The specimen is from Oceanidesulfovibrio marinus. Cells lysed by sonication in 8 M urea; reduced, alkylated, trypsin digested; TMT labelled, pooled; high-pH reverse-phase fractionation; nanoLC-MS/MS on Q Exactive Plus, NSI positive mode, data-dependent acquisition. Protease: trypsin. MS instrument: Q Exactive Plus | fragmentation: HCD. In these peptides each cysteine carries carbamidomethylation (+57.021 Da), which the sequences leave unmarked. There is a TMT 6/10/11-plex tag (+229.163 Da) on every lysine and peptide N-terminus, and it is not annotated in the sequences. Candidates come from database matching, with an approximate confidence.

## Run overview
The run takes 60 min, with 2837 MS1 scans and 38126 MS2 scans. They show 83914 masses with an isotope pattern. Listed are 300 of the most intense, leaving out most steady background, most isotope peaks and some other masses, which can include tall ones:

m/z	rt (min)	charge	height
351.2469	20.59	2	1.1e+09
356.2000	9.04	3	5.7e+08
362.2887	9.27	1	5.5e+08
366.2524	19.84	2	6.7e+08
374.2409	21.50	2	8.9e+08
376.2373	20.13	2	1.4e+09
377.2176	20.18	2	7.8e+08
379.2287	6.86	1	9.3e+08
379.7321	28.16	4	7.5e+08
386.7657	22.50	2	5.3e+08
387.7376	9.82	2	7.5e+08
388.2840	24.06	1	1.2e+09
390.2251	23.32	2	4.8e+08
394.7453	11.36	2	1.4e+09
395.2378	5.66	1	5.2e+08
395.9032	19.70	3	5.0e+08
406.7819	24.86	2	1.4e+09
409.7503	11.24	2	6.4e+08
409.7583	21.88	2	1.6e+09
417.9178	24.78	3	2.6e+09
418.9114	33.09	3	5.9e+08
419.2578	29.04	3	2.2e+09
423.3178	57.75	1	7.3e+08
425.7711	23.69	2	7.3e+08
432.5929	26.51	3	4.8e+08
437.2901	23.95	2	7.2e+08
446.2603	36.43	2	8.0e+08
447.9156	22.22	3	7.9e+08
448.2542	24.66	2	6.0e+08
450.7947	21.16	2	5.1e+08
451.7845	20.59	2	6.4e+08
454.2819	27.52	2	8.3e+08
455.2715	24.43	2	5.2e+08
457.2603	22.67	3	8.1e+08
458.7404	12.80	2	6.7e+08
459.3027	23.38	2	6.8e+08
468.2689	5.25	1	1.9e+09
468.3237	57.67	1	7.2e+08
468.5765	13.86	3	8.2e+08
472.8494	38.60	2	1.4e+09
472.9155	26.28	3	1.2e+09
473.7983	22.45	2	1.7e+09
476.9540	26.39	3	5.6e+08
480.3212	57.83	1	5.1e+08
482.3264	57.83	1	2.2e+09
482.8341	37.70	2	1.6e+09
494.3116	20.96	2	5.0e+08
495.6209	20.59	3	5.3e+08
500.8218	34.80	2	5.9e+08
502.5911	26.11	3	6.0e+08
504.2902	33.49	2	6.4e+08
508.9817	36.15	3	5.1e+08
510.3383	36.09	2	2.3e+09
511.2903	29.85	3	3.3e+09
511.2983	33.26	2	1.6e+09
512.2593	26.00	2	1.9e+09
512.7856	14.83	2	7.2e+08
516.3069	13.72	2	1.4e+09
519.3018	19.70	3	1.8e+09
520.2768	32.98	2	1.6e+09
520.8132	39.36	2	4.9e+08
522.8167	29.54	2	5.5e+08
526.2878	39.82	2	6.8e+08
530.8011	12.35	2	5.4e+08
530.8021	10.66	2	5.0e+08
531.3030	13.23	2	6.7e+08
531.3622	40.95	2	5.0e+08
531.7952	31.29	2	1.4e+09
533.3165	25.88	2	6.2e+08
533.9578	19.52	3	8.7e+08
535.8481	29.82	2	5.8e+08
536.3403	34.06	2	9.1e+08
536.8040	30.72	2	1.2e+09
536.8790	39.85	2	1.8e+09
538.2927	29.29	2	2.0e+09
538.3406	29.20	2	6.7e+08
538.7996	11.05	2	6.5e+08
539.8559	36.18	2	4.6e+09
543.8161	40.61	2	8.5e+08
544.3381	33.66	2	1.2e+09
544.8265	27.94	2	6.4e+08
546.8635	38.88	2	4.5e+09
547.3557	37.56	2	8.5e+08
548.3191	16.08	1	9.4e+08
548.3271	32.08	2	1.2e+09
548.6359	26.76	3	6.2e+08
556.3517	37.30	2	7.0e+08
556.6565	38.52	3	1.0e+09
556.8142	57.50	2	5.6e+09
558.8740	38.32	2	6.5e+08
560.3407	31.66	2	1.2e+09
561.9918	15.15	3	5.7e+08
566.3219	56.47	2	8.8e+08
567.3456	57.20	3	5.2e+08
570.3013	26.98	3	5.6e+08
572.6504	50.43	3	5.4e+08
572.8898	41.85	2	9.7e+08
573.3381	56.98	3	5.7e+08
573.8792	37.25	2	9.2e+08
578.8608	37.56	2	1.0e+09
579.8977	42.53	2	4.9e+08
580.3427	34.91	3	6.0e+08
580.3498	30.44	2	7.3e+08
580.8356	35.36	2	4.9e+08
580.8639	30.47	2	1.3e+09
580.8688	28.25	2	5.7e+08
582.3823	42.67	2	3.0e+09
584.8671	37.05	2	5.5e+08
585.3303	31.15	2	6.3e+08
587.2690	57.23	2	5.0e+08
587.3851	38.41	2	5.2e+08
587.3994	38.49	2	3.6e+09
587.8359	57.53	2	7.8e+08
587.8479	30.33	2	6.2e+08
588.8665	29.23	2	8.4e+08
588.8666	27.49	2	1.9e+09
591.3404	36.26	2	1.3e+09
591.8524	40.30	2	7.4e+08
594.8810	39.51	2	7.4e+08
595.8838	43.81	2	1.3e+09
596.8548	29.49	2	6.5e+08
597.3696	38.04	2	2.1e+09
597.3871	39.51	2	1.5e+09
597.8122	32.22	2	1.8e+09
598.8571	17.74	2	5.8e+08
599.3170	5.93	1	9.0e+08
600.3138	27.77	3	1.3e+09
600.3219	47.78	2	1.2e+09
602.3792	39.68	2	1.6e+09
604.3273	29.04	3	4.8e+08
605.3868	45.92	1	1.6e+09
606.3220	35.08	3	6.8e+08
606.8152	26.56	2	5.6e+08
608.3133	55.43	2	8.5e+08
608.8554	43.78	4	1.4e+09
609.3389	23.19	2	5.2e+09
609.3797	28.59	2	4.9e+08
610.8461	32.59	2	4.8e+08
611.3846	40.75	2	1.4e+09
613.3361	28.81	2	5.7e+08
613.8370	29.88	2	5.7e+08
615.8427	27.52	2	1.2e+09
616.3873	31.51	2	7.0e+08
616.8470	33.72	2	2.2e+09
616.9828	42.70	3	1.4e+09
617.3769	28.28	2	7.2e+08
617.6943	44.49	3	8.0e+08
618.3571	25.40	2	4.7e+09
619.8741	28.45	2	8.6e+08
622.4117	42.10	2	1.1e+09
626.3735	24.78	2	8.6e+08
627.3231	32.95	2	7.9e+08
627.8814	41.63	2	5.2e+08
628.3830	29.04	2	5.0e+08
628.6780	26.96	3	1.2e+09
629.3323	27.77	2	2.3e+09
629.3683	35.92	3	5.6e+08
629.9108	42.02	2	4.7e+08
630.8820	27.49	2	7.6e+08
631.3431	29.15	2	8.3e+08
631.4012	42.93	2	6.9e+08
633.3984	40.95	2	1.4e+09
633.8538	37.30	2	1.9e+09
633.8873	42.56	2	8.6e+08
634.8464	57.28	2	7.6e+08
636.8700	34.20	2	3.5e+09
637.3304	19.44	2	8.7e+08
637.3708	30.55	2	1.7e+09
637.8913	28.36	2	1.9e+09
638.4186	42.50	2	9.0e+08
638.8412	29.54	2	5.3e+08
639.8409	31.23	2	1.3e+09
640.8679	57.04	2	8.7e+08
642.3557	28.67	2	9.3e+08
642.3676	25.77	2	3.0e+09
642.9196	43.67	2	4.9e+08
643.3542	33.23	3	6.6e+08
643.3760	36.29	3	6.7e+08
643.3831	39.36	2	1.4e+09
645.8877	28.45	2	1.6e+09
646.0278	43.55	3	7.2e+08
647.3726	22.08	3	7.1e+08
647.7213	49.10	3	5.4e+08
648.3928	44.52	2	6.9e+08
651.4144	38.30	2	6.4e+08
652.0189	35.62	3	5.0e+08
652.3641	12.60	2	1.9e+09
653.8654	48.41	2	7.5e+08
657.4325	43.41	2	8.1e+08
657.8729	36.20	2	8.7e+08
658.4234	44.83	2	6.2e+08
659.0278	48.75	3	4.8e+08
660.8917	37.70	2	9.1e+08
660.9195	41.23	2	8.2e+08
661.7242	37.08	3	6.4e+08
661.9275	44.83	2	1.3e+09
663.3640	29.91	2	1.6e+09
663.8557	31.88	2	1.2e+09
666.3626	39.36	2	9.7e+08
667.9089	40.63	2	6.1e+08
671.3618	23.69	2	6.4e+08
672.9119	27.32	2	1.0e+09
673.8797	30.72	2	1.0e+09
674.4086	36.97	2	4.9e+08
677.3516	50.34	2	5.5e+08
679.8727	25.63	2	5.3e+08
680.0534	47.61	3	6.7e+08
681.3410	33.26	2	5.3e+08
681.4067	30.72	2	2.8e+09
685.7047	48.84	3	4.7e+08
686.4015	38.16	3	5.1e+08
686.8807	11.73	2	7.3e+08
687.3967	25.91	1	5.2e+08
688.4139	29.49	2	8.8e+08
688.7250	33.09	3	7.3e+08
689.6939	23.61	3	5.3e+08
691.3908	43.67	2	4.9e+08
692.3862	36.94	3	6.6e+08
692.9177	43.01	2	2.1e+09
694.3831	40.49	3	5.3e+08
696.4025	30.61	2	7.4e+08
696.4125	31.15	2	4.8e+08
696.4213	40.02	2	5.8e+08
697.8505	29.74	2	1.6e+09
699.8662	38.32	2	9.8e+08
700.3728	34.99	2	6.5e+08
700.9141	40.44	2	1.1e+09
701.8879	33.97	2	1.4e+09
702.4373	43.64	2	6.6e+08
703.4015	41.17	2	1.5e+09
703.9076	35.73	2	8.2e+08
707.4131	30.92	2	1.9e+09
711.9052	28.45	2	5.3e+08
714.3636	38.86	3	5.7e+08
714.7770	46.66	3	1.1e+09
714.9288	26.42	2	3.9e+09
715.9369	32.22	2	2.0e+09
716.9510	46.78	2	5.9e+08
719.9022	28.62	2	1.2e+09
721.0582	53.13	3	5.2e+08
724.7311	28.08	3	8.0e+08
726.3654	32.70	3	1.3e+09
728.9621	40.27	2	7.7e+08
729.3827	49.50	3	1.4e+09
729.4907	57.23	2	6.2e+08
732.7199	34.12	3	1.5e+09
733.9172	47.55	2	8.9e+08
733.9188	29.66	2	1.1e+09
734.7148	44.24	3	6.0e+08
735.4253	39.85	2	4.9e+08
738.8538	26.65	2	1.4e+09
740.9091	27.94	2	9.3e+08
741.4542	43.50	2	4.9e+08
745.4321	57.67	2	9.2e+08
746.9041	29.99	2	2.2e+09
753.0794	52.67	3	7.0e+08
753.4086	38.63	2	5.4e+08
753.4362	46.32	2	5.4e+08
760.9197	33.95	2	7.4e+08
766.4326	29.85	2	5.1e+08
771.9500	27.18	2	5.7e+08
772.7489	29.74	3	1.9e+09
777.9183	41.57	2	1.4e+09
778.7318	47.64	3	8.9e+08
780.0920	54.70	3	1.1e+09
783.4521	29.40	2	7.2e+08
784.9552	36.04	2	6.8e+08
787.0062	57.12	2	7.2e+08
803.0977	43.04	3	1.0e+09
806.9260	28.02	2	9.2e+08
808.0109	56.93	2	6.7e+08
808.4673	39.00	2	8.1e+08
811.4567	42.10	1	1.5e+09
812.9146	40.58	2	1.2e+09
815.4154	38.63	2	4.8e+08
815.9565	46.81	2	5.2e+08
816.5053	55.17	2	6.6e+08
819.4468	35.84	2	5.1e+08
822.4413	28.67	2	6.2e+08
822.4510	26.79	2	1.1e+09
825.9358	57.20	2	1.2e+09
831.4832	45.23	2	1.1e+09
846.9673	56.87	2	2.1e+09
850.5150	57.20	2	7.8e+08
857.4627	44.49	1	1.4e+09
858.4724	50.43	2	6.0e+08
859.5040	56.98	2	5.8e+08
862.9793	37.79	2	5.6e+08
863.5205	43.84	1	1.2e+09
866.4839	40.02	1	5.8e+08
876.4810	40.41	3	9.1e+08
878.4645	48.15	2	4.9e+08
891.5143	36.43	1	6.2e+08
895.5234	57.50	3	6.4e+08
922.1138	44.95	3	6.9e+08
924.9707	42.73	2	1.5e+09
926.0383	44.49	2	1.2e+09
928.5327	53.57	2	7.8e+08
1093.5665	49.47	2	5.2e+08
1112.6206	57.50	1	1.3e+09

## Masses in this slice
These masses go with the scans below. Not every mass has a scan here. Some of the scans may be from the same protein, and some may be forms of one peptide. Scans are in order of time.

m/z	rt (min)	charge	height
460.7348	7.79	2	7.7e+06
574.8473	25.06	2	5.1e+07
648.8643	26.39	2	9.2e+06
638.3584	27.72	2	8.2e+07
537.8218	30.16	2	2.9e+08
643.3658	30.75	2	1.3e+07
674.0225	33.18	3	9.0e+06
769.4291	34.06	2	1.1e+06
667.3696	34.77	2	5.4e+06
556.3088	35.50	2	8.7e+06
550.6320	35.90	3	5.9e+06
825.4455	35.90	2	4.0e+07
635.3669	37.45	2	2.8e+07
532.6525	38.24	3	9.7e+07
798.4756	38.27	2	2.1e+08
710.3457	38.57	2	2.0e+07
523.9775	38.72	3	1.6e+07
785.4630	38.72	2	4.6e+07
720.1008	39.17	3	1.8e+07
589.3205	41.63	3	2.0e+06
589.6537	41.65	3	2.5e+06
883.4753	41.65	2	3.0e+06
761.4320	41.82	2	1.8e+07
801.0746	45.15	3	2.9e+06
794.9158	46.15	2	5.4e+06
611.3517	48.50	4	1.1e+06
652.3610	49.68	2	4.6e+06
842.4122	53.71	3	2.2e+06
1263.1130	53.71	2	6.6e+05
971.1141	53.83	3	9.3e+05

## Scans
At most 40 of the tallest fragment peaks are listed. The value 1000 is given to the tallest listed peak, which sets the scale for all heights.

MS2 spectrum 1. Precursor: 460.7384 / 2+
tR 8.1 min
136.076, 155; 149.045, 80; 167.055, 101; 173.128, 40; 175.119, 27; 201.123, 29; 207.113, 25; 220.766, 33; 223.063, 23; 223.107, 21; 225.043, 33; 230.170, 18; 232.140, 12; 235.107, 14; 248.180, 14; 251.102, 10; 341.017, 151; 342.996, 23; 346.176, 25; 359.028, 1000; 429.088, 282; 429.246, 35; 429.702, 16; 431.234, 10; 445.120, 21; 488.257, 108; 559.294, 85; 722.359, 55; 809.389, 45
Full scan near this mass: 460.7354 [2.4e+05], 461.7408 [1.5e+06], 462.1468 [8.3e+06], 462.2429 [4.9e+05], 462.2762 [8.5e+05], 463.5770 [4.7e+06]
Assigned peaks: nothing assigned
Match: no reliable match

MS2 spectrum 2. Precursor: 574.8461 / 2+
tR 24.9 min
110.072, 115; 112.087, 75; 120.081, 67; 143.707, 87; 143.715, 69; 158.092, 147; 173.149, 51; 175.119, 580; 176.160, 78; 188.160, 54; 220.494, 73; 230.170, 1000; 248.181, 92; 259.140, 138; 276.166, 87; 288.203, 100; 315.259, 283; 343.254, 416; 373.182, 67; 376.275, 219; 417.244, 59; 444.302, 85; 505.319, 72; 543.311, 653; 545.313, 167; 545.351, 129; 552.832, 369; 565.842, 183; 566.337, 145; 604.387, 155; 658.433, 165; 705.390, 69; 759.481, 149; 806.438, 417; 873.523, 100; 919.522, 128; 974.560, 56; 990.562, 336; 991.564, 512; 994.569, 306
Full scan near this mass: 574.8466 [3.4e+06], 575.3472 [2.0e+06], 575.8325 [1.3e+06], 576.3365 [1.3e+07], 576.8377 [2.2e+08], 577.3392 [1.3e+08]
Assigned peaks:
mz,ion
112.09,imm(R-NH3)
158.09,y1-NH3
175.12,y1
230.17,whole tag
259.14,y2-NH3
276.17,y2
315.26,a1
343.25,b1
373.18,y3-NH3
444.30,b2
545.35,b3
565.84,p-H2O 2+
566.34,p-NH3 2+
658.43,b4
705.39,y6
759.48,b5
806.44,y7
873.52,b6
Match: ITTLTNTR - 99%
Protein: Phosphate transporter (DQK91_16100, A0A6P1ZE00)

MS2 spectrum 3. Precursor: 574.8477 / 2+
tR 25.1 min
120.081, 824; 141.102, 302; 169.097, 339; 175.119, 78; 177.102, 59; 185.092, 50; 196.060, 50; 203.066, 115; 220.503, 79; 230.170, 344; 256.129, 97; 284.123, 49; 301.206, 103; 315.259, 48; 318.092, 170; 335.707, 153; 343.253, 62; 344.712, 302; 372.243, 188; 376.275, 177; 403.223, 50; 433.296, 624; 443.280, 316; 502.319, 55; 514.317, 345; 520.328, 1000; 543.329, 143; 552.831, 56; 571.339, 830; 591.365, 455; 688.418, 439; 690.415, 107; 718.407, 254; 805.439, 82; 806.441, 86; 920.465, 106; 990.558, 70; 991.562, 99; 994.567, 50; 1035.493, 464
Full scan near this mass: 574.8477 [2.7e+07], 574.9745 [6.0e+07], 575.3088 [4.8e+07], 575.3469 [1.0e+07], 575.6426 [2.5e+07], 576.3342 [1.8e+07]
The same precursor as scan 2 and at about the same time. Shared peaks include scan 2's b1, y1 and y7.
Assigned peaks:
mz,ion
175.12,y1
230.17,whole tag
315.26,a1
343.25,b1
806.44,y7
Match: ITTLTNTR - 90%
Protein: Phosphate transporter (DQK91_16100, A0A6P1ZE00)
Probable co-eluting peptide: AAAAGFSDDPASGK, charge 3, m/z 574.98; its peaks: b2 372.24, y1 376.28, y2 433.30, b3 443.28, b4 514.32, y3 520.33, b5 571.34, y4 591.37, y5 688.42, b6 718.41, b7 805.44, b8 920.47, b9 1035.49

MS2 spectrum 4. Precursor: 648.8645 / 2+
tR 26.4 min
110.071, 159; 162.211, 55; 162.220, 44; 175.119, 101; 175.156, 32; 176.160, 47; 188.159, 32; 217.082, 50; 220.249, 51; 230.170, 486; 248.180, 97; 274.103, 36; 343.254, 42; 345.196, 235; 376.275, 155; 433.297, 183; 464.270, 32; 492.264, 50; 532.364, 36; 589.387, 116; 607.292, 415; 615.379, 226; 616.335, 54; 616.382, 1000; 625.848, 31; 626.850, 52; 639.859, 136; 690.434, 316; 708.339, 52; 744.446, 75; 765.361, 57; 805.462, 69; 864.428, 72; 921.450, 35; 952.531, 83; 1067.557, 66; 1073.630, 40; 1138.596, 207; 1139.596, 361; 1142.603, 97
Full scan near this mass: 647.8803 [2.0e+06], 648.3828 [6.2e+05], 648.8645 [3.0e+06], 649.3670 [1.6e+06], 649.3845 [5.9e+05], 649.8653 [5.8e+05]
Assigned peaks:
mz,ion
230.17,whole tag
274.10,DTG internal
345.20,b1
376.28,y1
433.30,y2
464.27,a2
492.26,b2
532.36,y3
589.39,y4
607.29,b3
639.86,p-H2O 2+
690.43,y5
708.34,b4
765.36,b5
805.46,y6
864.43,b6
921.45,b7
952.53,y7
Match: DFDTGVGK - 99%
Protein: ABC transporter permease (E8L03_18685, A0ABX6NJJ3)

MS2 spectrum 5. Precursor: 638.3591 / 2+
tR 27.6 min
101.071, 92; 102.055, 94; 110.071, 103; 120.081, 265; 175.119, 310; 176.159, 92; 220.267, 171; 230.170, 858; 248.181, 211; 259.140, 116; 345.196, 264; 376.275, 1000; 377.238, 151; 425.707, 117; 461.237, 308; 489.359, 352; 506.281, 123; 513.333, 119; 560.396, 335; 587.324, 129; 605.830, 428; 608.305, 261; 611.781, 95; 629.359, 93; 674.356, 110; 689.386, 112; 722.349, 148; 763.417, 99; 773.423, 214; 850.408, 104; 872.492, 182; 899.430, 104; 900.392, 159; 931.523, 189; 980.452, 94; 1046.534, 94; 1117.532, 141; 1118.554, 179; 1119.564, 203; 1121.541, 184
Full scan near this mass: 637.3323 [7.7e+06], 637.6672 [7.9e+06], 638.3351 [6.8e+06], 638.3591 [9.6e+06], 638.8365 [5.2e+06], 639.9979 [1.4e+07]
Assigned peaks:
mz,ion
101.07,imm(Q)
102.06,imm(E)
175.12,y1
230.17,whole tag
259.14,y2-NH3
345.20,b1
587.32,b3
629.36,p-H2O 2+
674.36,b4
689.39,y6
773.42,b5
872.49,b6
931.52,y8
Match: DLESVVQTR - 99%
Protein: Mandelate racemase/muconate lactonizing enzyme family protein (E8L03_20610, A0ABX6NKR6)

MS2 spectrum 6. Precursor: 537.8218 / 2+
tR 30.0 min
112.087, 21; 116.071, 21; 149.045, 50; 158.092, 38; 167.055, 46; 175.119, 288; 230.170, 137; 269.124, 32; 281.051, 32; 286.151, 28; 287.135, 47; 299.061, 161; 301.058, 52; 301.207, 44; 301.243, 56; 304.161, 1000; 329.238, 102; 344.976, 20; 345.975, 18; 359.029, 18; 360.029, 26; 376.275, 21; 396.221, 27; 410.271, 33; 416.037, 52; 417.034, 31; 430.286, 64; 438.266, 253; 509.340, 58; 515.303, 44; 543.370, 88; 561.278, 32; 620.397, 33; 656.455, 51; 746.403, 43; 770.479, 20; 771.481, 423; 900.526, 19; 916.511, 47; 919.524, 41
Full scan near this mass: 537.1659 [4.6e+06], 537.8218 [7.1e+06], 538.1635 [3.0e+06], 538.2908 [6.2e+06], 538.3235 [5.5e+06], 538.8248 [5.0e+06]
Assigned peaks:
mz,ion
112.09,imm(R-NH3)
158.09,y1-NH3
175.12,y1
230.17,whole tag
286.15,y2-H2O
287.14,y2-NH3
301.24,a1
304.16,y2
329.24,b1
430.29,b2
543.37,b3
656.46,b4
746.40,y6
771.48,b5
900.53,b6
Match: VTILDER - 90%
Protein: (Fe-S)-binding protein (DQK91_04180, A0A6P1ZJV7)

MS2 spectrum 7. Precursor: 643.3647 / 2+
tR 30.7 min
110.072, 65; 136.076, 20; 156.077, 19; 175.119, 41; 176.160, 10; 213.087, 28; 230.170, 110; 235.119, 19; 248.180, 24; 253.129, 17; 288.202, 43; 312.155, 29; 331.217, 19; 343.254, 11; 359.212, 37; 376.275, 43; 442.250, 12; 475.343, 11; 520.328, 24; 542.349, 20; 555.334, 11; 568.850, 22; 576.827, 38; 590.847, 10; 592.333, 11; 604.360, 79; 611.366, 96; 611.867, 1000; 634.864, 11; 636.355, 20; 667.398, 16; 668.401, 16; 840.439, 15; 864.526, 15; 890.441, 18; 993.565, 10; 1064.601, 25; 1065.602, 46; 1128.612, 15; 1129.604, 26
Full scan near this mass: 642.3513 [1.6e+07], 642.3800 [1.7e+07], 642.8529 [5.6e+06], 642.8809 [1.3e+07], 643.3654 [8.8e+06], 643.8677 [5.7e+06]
Assigned peaks:
mz,ion
230.17,whole tag
331.22,a1
359.21,b1
376.28,y1
442.25,b2-CH4SO
520.33,y3
555.33,b3-CH4SO
611.37,p-CH4SO 2+
634.86,p-NH3 2+
667.40,y4
Match: EM(+15.99)LFGSK - 90%
Protein: Universal stress protein (DQK91_10555, A0A6P1ZHB9)

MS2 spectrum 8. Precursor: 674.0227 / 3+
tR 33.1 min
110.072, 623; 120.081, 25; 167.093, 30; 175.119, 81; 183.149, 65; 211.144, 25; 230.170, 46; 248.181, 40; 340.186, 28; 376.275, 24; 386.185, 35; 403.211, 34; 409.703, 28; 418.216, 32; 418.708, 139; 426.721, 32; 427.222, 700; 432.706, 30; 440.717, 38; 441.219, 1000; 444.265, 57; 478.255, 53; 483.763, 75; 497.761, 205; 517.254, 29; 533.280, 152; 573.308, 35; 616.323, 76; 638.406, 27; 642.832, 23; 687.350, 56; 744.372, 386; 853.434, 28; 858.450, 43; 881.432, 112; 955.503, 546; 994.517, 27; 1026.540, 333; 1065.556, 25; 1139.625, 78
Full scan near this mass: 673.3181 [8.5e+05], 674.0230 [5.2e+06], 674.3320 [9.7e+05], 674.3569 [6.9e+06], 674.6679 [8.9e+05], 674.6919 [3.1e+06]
Assigned peaks:
mz,ion
110.07,imm(H)
175.12,y1
183.15,PI-CO internal
211.14,PI internal
230.17,whole tag
340.19,PIE internal
386.19,y3-NH3
403.21,y3
432.71,b6-NH3 2+
441.22,b6 2+
444.27,b2
478.26,y8 2+
497.76,b7 2+
517.25,y4
533.28,b8 2+
573.31,b3
616.32,y5
687.35,b4
744.37,b5
853.43,a6
858.45,y7
881.43,b6
955.50,y8
994.52,b7
1026.54,y9
1065.56,b8
1139.63,y10
Match: VDENGHIAPIEVNPMR - 99%
Protein: ATP-grasp domain-containing protein (E8L03_03710, A0ABX6NLV3)

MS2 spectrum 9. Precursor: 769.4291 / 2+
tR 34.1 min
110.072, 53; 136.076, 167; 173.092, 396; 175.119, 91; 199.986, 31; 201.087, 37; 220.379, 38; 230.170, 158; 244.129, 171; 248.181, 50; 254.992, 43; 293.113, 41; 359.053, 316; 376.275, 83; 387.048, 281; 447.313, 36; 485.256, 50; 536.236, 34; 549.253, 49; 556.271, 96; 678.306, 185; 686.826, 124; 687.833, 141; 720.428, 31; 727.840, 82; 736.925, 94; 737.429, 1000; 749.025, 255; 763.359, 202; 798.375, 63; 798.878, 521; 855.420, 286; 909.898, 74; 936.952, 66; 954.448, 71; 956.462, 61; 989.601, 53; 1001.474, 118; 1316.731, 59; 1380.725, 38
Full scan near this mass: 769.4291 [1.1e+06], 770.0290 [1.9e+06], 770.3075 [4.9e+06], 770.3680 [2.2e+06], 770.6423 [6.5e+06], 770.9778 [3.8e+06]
Assigned peaks:
mz,ion
230.17,whole tag
376.28,y1
447.31,y2
485.26,b3-CH4SO
549.25,b3
720.43,y4
737.43,p-CH4SO 2+
989.60,y7
Match: GM(+15.99)DGLVCIAK - 60%
Protein: Response regulatory domain-containing protein (DQK91_19360, A0A6P1ZCV0), if the peptide is right

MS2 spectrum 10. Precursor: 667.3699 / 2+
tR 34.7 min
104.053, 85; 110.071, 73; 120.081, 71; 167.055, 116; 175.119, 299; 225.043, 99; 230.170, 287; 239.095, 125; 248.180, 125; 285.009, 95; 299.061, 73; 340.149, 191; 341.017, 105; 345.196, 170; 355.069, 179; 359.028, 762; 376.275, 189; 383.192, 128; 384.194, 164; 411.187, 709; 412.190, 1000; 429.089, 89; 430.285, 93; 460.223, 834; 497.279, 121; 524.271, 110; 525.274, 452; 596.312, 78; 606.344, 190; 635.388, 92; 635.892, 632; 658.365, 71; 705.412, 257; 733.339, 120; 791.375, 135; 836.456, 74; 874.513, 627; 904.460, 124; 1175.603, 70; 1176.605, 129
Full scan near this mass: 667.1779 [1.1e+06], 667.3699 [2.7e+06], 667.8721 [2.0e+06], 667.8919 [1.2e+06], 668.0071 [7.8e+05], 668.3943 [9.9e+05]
Assigned peaks:
mz,ion
175.12,y1
230.17,whole tag
345.20,b1
460.22,b2
658.37,p-H2O 2+
791.38,b5
874.51,y8
904.46,b6
Match: DDPYAIVVGR - 99%
Protein: ABC transporter permease (E8L03_18685, A0ABX6NJJ3)

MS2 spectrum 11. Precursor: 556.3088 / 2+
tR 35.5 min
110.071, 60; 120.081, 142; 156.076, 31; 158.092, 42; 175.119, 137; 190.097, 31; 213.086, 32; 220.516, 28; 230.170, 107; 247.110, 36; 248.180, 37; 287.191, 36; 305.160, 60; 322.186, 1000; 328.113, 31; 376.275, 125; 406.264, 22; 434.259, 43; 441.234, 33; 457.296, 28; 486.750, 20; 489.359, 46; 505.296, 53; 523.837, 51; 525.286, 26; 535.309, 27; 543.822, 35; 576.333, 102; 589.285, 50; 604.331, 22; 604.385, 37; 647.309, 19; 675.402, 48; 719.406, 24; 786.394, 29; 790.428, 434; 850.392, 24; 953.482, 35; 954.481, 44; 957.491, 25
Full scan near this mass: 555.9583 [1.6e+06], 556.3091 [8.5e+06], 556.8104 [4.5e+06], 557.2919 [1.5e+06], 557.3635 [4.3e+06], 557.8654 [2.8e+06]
Assigned peaks:
mz,ion
120.08,imm(F)
158.09,y1-NH3
175.12,y1
230.17,whole tag
287.19,b1
305.16,y2-NH3
322.19,y2
406.26,a2
434.26,b2
505.30,b3
576.33,b4
675.40,b5
790.43,b6
Match: GFAAVDFR - 99%
Protein: Phosphate transporter (DQK91_16100, A0A6P1ZE00)

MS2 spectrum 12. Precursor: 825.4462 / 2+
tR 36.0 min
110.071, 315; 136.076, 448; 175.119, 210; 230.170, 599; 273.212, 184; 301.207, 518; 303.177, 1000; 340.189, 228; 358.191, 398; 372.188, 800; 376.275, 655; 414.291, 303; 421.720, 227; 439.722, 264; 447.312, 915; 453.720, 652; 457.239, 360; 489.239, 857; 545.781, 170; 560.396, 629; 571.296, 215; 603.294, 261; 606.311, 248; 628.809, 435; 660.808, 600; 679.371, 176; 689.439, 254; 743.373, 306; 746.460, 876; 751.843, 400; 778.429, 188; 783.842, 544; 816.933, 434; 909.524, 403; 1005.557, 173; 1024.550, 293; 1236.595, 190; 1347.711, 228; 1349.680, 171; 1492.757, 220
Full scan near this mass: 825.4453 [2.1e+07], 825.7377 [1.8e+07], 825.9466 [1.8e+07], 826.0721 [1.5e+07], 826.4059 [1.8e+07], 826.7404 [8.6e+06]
Assigned peaks:
mz,ion
136.08,imm(Y)
175.12,y1
230.17,whole tag
273.21,a1
301.21,b1
303.18,y3
414.29,b2
778.43,b5
816.93,p-NH3 2+
1005.56,b7
1236.60,y11
1347.71,b10
1349.68,y12
Match: AINSYLNINDAGR - 99%
Protein: Zinc finger/thioredoxin putative domain-containing protein (DQK91_14990, A0A6P1ZGJ0)

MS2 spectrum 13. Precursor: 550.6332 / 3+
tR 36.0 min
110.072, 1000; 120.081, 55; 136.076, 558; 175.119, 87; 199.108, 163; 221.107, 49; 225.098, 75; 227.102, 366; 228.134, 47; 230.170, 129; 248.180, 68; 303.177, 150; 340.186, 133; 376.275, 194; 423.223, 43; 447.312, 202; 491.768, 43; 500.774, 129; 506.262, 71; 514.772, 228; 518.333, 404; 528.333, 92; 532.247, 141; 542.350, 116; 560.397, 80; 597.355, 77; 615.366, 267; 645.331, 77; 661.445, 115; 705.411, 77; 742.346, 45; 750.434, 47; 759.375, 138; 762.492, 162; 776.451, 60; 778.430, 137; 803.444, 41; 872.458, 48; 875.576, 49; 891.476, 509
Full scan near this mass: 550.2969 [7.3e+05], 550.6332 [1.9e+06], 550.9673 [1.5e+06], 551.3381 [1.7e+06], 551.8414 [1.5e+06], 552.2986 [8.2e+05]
Same neutral mass as scan 12, at another charge and at about the same time. The peaks in common include scan 12's b5, y1 and y3.
Assigned peaks:
mz,ion
136.08,imm(Y)
175.12,y1
230.17,whole tag
303.18,y3
528.33,b3
532.25,y5
597.36,b4-H2O
615.37,b4
645.33,y6
742.35,y7-NH3
750.43,a5
759.38,y7
778.43,b5
872.46,y8
Match: AINSYLNINDAGR - 99%
Protein: Zinc finger/thioredoxin putative domain-containing protein (DQK91_14990, A0A6P1ZGJ0)

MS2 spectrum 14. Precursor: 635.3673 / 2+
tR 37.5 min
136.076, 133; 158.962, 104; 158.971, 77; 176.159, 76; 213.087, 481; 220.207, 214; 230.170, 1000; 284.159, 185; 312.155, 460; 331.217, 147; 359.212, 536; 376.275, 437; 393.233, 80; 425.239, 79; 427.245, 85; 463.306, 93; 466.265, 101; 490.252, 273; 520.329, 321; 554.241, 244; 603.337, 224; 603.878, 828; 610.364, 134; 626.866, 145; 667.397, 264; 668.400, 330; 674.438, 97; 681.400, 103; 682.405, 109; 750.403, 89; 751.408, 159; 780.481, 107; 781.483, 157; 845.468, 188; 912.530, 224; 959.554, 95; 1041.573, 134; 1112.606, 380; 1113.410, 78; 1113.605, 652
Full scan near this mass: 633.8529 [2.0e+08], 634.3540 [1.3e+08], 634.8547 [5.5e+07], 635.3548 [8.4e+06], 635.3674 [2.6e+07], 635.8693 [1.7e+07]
Compared with scan 7, the neutral mass is about 15.99 Da lighter. Recurring here: scan 7's b1, y1, y3 and y4.
Assigned peaks:
mz,ion
230.17,whole tag
331.22,a1
359.21,b1
376.28,y1
463.31,y2
490.25,b2
520.33,y3
603.34,b3
667.40,y4
750.40,b4
780.48,y5
Match: EMLFGSK - 99%
Protein: Universal stress protein (DQK91_10555, A0A6P1ZHB9)

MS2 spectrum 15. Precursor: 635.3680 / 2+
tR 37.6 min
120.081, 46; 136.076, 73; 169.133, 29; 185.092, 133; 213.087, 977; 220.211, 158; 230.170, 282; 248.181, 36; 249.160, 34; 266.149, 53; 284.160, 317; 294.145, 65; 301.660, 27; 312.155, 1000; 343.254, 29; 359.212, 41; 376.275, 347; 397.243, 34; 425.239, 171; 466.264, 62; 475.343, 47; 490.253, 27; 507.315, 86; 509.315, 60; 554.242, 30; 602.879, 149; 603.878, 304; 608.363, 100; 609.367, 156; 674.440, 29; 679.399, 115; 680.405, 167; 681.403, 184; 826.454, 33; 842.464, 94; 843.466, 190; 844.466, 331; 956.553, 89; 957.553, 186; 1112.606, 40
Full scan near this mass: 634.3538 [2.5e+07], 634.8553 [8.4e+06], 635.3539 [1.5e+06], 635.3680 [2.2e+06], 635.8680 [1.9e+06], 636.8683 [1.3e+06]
The same precursor as scan 14 and at about the same time. Recurring here: scan 14's b1, b2 and y1.
Assigned peaks:
mz,ion
120.08,imm(F)
230.17,whole tag
359.21,b1
376.28,y1
490.25,b2
Match: EMLFGSK - 90%
Protein: Universal stress protein (DQK91_10555, A0A6P1ZHB9)

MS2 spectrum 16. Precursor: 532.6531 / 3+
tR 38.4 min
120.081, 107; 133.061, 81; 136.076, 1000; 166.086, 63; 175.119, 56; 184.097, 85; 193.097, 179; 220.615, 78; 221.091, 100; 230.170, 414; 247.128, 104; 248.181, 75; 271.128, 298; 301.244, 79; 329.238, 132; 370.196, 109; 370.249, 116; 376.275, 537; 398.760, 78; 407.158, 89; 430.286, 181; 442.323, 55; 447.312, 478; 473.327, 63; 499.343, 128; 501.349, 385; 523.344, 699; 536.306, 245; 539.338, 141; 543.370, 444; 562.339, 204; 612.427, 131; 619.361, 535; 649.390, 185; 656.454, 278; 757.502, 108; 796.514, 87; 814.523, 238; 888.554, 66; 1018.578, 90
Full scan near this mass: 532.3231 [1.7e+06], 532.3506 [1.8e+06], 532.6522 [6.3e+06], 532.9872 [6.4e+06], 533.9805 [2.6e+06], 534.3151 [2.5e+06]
Assigned peaks:
mz,ion
136.08,imm(Y)
193.10,GY-CO internal
221.09,GY internal
230.17,whole tag
376.28,y1
407.16,YGDA internal
430.29,b2
447.31,y2
543.37,b3
562.34,y3
619.36,y4
656.45,b4
757.50,b5
796.51,b6-H2O
814.52,b6
Match: TVLLTGYGDAK - 98%
Protein: Response regulatory domain-containing protein (DQK91_19360, A0A6P1ZCV0)

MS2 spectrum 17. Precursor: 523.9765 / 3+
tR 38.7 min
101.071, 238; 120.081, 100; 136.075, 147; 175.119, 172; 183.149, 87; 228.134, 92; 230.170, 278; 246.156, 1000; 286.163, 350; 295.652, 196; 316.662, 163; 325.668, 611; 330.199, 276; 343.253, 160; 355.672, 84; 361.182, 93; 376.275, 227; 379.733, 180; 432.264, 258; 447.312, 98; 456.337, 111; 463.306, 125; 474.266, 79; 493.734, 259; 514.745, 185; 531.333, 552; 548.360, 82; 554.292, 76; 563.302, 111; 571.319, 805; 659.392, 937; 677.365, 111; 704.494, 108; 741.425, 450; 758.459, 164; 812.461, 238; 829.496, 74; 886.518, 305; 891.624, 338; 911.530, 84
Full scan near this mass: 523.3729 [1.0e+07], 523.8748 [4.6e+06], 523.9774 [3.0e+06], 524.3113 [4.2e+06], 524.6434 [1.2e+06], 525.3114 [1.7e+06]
Assigned peaks:
mz,ion
101.07,imm(Q)
175.12,y1
228.13,VQ internal
230.17,whole tag
246.16,y2
286.16,y5 2+
361.18,y3
432.26,b2
474.27,y4
531.33,b3
554.29,y5-NH3
571.32,y5
659.39,b4
741.43,y7
758.46,b5
812.46,y8
829.50,b6
886.52,b7
911.53,y9
Match: TTVQVAGLPLDAR - 99%
Protein: RidA family protein (DQK91_04795, A0A6P1ZKY4)

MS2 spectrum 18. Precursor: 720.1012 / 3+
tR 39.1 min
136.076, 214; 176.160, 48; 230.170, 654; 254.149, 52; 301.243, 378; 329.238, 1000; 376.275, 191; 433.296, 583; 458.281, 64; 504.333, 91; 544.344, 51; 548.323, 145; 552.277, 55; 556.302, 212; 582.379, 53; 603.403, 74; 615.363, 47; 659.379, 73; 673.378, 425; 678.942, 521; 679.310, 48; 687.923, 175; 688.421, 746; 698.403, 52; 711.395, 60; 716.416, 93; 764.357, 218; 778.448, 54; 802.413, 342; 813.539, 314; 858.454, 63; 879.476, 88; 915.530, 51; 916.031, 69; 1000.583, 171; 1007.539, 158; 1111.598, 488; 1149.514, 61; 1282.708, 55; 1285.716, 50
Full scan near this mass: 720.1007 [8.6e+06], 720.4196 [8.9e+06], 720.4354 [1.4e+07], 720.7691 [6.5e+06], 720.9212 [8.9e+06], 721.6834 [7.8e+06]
Assigned peaks:
mz,ion
230.17,whole tag
301.24,a1
329.24,b1
376.28,y1
458.28,b2
504.33,y2
544.34,WK internal
603.40,y3
673.38,b8 2+
678.94,y7 2+
778.45,b10 2+
802.41,b6
813.54,y5
915.53,y12 2+
916.03,y12 2+ iso1
Match: VESAADWKPIVQK - 99%
Protein: ATP-grasp domain-containing protein (E8L03_03710, A0ABX6NLV3)

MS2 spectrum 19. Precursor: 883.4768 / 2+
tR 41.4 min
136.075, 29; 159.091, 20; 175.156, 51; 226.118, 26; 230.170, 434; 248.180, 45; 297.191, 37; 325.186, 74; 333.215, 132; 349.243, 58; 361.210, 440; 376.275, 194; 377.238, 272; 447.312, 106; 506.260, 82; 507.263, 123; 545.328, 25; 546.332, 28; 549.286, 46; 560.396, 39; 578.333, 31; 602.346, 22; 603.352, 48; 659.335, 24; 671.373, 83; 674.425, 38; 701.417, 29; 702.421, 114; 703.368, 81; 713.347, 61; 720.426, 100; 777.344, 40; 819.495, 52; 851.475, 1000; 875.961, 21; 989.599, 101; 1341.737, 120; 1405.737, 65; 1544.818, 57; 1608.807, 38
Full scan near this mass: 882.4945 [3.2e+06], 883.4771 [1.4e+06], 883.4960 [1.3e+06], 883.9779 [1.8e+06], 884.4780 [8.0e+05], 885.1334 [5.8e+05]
Assigned peaks:
mz,ion
230.17,whole tag
333.22,a1
361.21,b1
376.28,y1
447.31,y2
560.40,y3
671.37,y11-CH4SO 2+
703.37,y11 2+
713.35,b5-CH4SO
720.43,y4
777.34,b5
819.50,y5
851.48,p-CH4SO 2+
989.60,y7
1341.74,y11-CH4SO
1405.74,y11
Match: MPGM(+15.99)DGLVCIAK - 99%
Protein: Response regulatory domain-containing protein (DQK91_19360, A0A6P1ZCV0)

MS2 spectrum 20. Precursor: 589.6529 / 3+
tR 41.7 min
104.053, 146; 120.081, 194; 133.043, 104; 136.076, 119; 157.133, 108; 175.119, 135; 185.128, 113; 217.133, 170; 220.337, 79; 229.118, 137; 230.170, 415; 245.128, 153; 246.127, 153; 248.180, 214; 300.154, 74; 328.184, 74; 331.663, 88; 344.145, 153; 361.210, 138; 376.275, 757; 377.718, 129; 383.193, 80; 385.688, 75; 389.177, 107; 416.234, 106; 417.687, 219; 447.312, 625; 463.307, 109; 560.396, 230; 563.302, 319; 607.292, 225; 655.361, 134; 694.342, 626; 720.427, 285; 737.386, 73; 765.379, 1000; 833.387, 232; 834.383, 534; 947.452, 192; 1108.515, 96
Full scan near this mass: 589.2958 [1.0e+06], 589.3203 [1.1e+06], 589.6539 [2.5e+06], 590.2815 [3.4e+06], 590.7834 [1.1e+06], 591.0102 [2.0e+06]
Assigned peaks:
mz,ion
104.05,imm(M)
133.04,imm(C(cam))
230.17,whole tag
361.21,b1
376.28,y1
447.31,y2
560.40,y3
720.43,y4
947.45,b7
Match: MPGM(+15.99)DGLVCIAK as its M+1 isotope - 90%; or MP(+15.99)GMDGLVCIAK as its M+1 isotope - 5%
Protein: Response regulatory domain-containing protein (DQK91_19360, A0A6P1ZCV0)

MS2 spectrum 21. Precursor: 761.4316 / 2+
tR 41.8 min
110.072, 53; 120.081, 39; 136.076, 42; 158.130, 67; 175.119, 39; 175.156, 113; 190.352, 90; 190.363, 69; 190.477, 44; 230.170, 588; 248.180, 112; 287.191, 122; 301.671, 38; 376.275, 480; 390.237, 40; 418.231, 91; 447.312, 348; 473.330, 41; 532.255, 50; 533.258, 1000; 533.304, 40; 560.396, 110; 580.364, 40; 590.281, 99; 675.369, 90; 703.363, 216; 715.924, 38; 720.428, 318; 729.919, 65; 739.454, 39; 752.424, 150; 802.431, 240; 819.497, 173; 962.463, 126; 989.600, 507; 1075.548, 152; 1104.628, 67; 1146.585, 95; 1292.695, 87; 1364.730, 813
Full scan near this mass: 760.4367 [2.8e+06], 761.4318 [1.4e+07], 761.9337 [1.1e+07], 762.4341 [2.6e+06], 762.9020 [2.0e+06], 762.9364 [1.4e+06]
Compared with scan 19, this peptide measures about 244.09 Da lighter. Shared peaks include scan 19's y1, y2, y3, y4, y5 and y7. Moved by the same mass: that scan's b5 to 533.26 (b3 here).
Assigned peaks:
mz,ion
230.17,whole tag
287.19,b1
376.28,y1
390.24,a2
418.23,b2
447.31,y2
533.26,b3
560.40,y3
590.28,b4
675.37,a5
703.36,b5
720.43,y4
752.42,p-H2O 2+
802.43,b6
819.50,y5
962.46,b7
989.60,y7
1075.55,b8
1104.63,y8
1146.59,b9
Match: GMDGLVCIAK - 99%
Protein: Response regulatory domain-containing protein (DQK91_19360, A0A6P1ZCV0)

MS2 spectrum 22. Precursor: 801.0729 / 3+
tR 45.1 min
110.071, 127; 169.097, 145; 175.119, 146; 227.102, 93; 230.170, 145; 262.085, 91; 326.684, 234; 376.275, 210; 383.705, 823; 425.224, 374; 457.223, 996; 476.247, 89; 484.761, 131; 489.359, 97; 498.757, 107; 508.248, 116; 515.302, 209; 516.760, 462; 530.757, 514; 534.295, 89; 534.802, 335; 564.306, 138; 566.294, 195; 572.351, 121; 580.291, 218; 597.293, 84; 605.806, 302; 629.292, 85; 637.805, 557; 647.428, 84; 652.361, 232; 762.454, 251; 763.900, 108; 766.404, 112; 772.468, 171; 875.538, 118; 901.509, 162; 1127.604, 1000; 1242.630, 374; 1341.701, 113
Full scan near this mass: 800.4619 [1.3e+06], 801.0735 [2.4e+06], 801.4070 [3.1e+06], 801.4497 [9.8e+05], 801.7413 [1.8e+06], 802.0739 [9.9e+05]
Assigned peaks: nothing assigned
Match: none found

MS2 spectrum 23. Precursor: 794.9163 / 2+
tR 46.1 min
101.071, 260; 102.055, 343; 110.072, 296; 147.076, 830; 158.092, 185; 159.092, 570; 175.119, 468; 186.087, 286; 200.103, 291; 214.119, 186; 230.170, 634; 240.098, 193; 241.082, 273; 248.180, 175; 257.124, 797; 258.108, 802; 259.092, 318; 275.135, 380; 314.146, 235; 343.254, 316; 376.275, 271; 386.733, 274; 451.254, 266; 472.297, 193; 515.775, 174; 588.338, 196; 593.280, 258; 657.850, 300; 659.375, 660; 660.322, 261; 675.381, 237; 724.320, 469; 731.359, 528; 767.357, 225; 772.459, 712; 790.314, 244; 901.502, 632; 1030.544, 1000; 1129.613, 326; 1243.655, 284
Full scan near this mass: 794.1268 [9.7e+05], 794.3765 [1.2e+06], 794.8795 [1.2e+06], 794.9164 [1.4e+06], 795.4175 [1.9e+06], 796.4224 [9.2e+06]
Assigned peaks:
mz,ion
101.07,imm(Q)
102.06,imm(E)
147.08,y1
230.17,whole tag
257.12,y2-H2O
258.11,y2-NH3
275.14,y2
314.15,NAQ internal
343.25,b1
588.34,b3
659.38,b4
772.46,b5
901.50,b6
1030.54,b7
1129.61,b8
1243.66,b9
Match: LMNALEEVNAQQ - 99%
Protein: Peroxiredoxin (E8L03_16050, A0ABX6NI79)

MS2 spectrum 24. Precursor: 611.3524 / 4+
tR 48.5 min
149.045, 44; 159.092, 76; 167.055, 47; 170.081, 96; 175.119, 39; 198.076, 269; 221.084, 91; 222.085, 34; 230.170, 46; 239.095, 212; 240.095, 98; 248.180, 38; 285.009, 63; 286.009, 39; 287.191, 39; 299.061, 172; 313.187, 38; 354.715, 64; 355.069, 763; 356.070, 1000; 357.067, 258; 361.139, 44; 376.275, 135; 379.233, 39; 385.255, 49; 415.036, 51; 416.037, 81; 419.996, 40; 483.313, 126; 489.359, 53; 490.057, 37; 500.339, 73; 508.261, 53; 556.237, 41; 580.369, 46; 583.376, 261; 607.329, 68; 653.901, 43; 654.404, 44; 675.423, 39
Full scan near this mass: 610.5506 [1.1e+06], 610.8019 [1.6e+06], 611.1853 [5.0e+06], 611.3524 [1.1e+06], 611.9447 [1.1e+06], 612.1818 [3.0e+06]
Assigned peaks: nothing assigned
Match: no confident match

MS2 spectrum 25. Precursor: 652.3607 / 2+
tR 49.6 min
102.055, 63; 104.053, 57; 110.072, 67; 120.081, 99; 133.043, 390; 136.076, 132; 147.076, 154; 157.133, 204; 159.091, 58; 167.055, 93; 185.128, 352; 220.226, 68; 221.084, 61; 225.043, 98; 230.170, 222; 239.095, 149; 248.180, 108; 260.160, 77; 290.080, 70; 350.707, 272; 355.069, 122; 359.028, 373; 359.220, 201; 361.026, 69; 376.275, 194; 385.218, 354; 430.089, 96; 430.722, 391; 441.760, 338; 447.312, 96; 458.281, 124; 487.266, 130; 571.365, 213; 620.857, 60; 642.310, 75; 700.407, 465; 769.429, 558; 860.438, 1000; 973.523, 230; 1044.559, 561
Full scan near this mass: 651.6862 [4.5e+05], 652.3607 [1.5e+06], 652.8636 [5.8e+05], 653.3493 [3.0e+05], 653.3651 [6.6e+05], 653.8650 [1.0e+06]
Assigned peaks:
mz,ion
102.06,imm(E)
133.04,imm(C(cam))
147.08,y2
230.17,whole tag
260.16,y3
458.28,b2
571.37,b3
700.41,b4
860.44,b5
973.52,b6
1044.56,b7
Match: VEIECIALAG - 99%
Protein: RidA family protein (DQK91_04795, A0A6P1ZKY4)

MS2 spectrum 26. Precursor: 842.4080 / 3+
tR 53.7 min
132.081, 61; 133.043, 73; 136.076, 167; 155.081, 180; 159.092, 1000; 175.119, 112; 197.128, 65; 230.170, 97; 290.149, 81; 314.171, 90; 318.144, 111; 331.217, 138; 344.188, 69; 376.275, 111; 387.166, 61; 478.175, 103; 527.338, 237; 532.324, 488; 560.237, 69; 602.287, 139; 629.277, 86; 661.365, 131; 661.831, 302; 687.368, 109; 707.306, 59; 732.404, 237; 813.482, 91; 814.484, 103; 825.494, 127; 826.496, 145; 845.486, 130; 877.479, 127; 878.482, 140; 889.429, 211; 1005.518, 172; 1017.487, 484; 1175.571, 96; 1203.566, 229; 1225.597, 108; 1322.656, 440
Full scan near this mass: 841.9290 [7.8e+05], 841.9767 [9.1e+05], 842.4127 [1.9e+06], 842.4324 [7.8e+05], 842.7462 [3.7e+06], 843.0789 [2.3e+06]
Assigned peaks:
mz,ion
133.04,imm(C(cam))
136.08,imm(Y)
155.08,PG internal
159.09,imm(W)
175.12,y1
197.13,PV internal
230.17,whole tag
314.17,LAE internal
318.14,PGY internal
331.22,b1
478.18,PGYC internal
527.34,b3
532.32,y4
661.37,y5
661.83,y11 2+
687.37,b4
732.40,y6
845.49,y7
889.43,b6
1005.52,y8
1017.49,b7
1175.57,a8
1203.57,b8
1225.60,y10
1322.66,y11
Match: TPVCSDQWPGYCLAEPLFR - 99%
Protein: Peroxiredoxin (E8L03_16050, A0ABX6NI79)

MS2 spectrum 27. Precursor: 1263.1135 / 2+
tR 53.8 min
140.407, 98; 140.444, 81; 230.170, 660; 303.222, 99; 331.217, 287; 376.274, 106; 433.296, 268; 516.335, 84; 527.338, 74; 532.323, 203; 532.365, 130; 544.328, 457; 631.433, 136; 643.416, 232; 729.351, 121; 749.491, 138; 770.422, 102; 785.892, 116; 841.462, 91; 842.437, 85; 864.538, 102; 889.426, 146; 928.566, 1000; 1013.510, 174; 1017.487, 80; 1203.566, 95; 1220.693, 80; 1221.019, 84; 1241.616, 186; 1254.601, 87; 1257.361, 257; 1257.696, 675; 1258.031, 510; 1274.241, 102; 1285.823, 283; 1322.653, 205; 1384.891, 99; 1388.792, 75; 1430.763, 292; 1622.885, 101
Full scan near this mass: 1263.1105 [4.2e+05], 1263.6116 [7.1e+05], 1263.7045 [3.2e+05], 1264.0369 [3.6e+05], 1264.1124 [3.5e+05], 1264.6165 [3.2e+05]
Same neutral mass as scan 26, in a different charge state and at about the same time. The peaks in common include scan 26's b1, b3, b6, b7, b8, y4 and y11.
Assigned peaks:
mz,ion
230.17,whole tag
303.22,a1
331.22,b1
527.34,b3
532.32,y4
889.43,b6
1017.49,b7
1203.57,b8
1254.60,p-NH3 2+
1322.65,y11
Match: TPVCSDQWPGYCLAEPLFR - 90%
Protein: Peroxiredoxin (E8L03_16050, A0ABX6NI79)

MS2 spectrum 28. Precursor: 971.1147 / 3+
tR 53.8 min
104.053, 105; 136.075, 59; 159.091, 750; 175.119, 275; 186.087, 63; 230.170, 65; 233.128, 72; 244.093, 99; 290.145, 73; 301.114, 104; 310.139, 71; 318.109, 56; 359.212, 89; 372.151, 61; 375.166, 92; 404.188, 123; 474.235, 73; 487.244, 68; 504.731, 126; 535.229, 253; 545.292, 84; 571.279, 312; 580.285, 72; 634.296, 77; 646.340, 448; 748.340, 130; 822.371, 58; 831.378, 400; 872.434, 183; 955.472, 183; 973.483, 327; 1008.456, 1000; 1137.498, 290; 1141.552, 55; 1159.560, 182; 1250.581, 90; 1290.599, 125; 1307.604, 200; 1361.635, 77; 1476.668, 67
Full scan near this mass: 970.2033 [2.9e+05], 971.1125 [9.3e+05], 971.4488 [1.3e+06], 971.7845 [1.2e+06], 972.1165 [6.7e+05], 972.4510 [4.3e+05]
Assigned peaks:
mz,ion
104.05,imm(M)
136.08,imm(Y)
159.09,imm(W)
175.12,y1
186.09,QG internal
230.17,whole tag
244.09,DQ internal
290.15,y2
301.11,DQG internal
318.11,MAD internal
359.21,b1
372.15,ADQG internal
375.17,PYN internal
404.19,y3
474.24,PYNV internal
504.73,y8 2+
535.23,y4
545.29,b2
634.30,y5
646.34,b3
748.34,y6
872.43,b5
955.47,b6-H2O
973.48,b6
1008.46,y8
1137.50,y9
1141.55,b7-H2O
1159.56,b7
1250.58,y10
1290.60,b8
1307.60,y11
1361.64,b9
1476.67,b10
Match: EWTPETWMADQGLEPYNVMNDR - 99%
Protein: YkgJ family cysteine cluster protein (DQK91_19445, A0A6P1ZCM5)

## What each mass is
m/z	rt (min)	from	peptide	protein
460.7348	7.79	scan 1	unknown	-
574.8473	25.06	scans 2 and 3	ITTLTNTR	Phosphate transporter (A0A6P1ZE00)
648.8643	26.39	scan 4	DFDTGVGK	ABC transporter permease (A0ABX6NJJ3)
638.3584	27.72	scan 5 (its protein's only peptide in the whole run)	DLESVVQTR	Mandelate racemase/muconate lactonizing enzyme family protein (A0ABX6NKR6) (rests on one peptide)
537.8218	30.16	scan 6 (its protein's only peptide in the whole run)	VTILDER	(Fe-S)-binding protein (A0A6P1ZJV7) (rests on one peptide)
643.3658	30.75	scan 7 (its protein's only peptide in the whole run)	EM(+15.99)LFGSK	Universal stress protein (A0A6P1ZHB9) (rests on one peptide)
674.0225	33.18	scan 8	VDENGHIAPIEVNPMR	ATP-grasp domain-containing protein (A0ABX6NLV3)
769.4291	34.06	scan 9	GM(+15.99)DGLVCIAK (uncertain)	Response regulatory domain-containing protein (A0A6P1ZCV0), if the peptide is right
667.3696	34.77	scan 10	DDPYAIVVGR	ABC transporter permease (A0ABX6NJJ3)
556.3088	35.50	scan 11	GFAAVDFR	Phosphate transporter (A0A6P1ZE00)
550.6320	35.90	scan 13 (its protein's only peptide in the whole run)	AINSYLNINDAGR	Zinc finger/thioredoxin putative domain-containing protein (A0A6P1ZGJ0) (rests on one peptide)
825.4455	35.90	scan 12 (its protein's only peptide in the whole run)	AINSYLNINDAGR	Zinc finger/thioredoxin putative domain-containing protein (A0A6P1ZGJ0) (rests on one peptide)
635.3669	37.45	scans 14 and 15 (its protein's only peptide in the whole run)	EMLFGSK	Universal stress protein (A0A6P1ZHB9) (rests on one peptide)
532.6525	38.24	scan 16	TVLLTGYGDAK	Response regulatory domain-containing protein (A0A6P1ZCV0)
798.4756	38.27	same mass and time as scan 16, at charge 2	TVLLTGYGDAK	Response regulatory domain-containing protein (A0A6P1ZCV0)
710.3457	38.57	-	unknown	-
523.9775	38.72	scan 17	TTVQVAGLPLDAR	RidA family protein (A0A6P1ZKY4)
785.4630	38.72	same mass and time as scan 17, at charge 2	TTVQVAGLPLDAR	RidA family protein (A0A6P1ZKY4)
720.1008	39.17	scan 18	VESAADWKPIVQK	ATP-grasp domain-containing protein (A0ABX6NLV3)
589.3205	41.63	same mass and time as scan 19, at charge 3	MPGM(+15.99)DGLVCIAK	Response regulatory domain-containing protein (A0A6P1ZCV0)
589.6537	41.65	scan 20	MPGM(+15.99)DGLVCIAK as its M+1 isotope (site uncertain)	Response regulatory domain-containing protein (A0A6P1ZCV0)
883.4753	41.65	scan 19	MPGM(+15.99)DGLVCIAK	Response regulatory domain-containing protein (A0A6P1ZCV0)
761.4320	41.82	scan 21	GMDGLVCIAK	Response regulatory domain-containing protein (A0A6P1ZCV0)
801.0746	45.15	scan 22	unknown	-
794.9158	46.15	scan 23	LMNALEEVNAQQ	Peroxiredoxin (A0ABX6NI79)
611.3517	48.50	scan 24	unknown	-
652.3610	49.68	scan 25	VEIECIALAG	RidA family protein (A0A6P1ZKY4)
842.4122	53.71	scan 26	TPVCSDQWPGYCLAEPLFR	Peroxiredoxin (A0ABX6NI79)
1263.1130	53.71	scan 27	TPVCSDQWPGYCLAEPLFR	Peroxiredoxin (A0ABX6NI79)
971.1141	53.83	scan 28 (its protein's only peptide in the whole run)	EWTPETWMADQGLEPYNVMNDR	YkgJ family cysteine cluster protein (A0A6P1ZCM5) (rests on one peptide)

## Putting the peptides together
- Scans 2, 3 and 11: 2 peptides of Phosphate transporter (DQK91_16100, A0A6P1ZE00). These scans cover residues 324-331 and 371-378 of its 410 residues.
- Scans 4 and 10: 2 peptides of ABC transporter permease (E8L03_18685, A0ABX6NJJ3). These scans cover residues 143-152 and 157-164 of its 412 residues.
- Scans 8 and 18: 2 peptides of ATP-grasp domain-containing protein (E8L03_03710, A0ABX6NLV3). These scans cover residues 141-153 and 257-272 of its 389 residues.
- Scans 16, 19, 20 and 21: 3 peptides of Response regulatory domain-containing protein (DQK91_19360, A0A6P1ZCV0). These scans cover residues 58-69 and 79-89 of its 151 residues. Scan 9 may belong here too.
- Scans 17 and 25: 2 peptides of RidA family protein (DQK91_04795, A0A6P1ZKY4). These scans cover residues 102-124 of its 124 residues.
- Scans 23, 26 and 27: 2 peptides of Peroxiredoxin (E8L03_16050, A0ABX6NI79). These scans cover residues 94-112 and 196-207 of its 207 residues.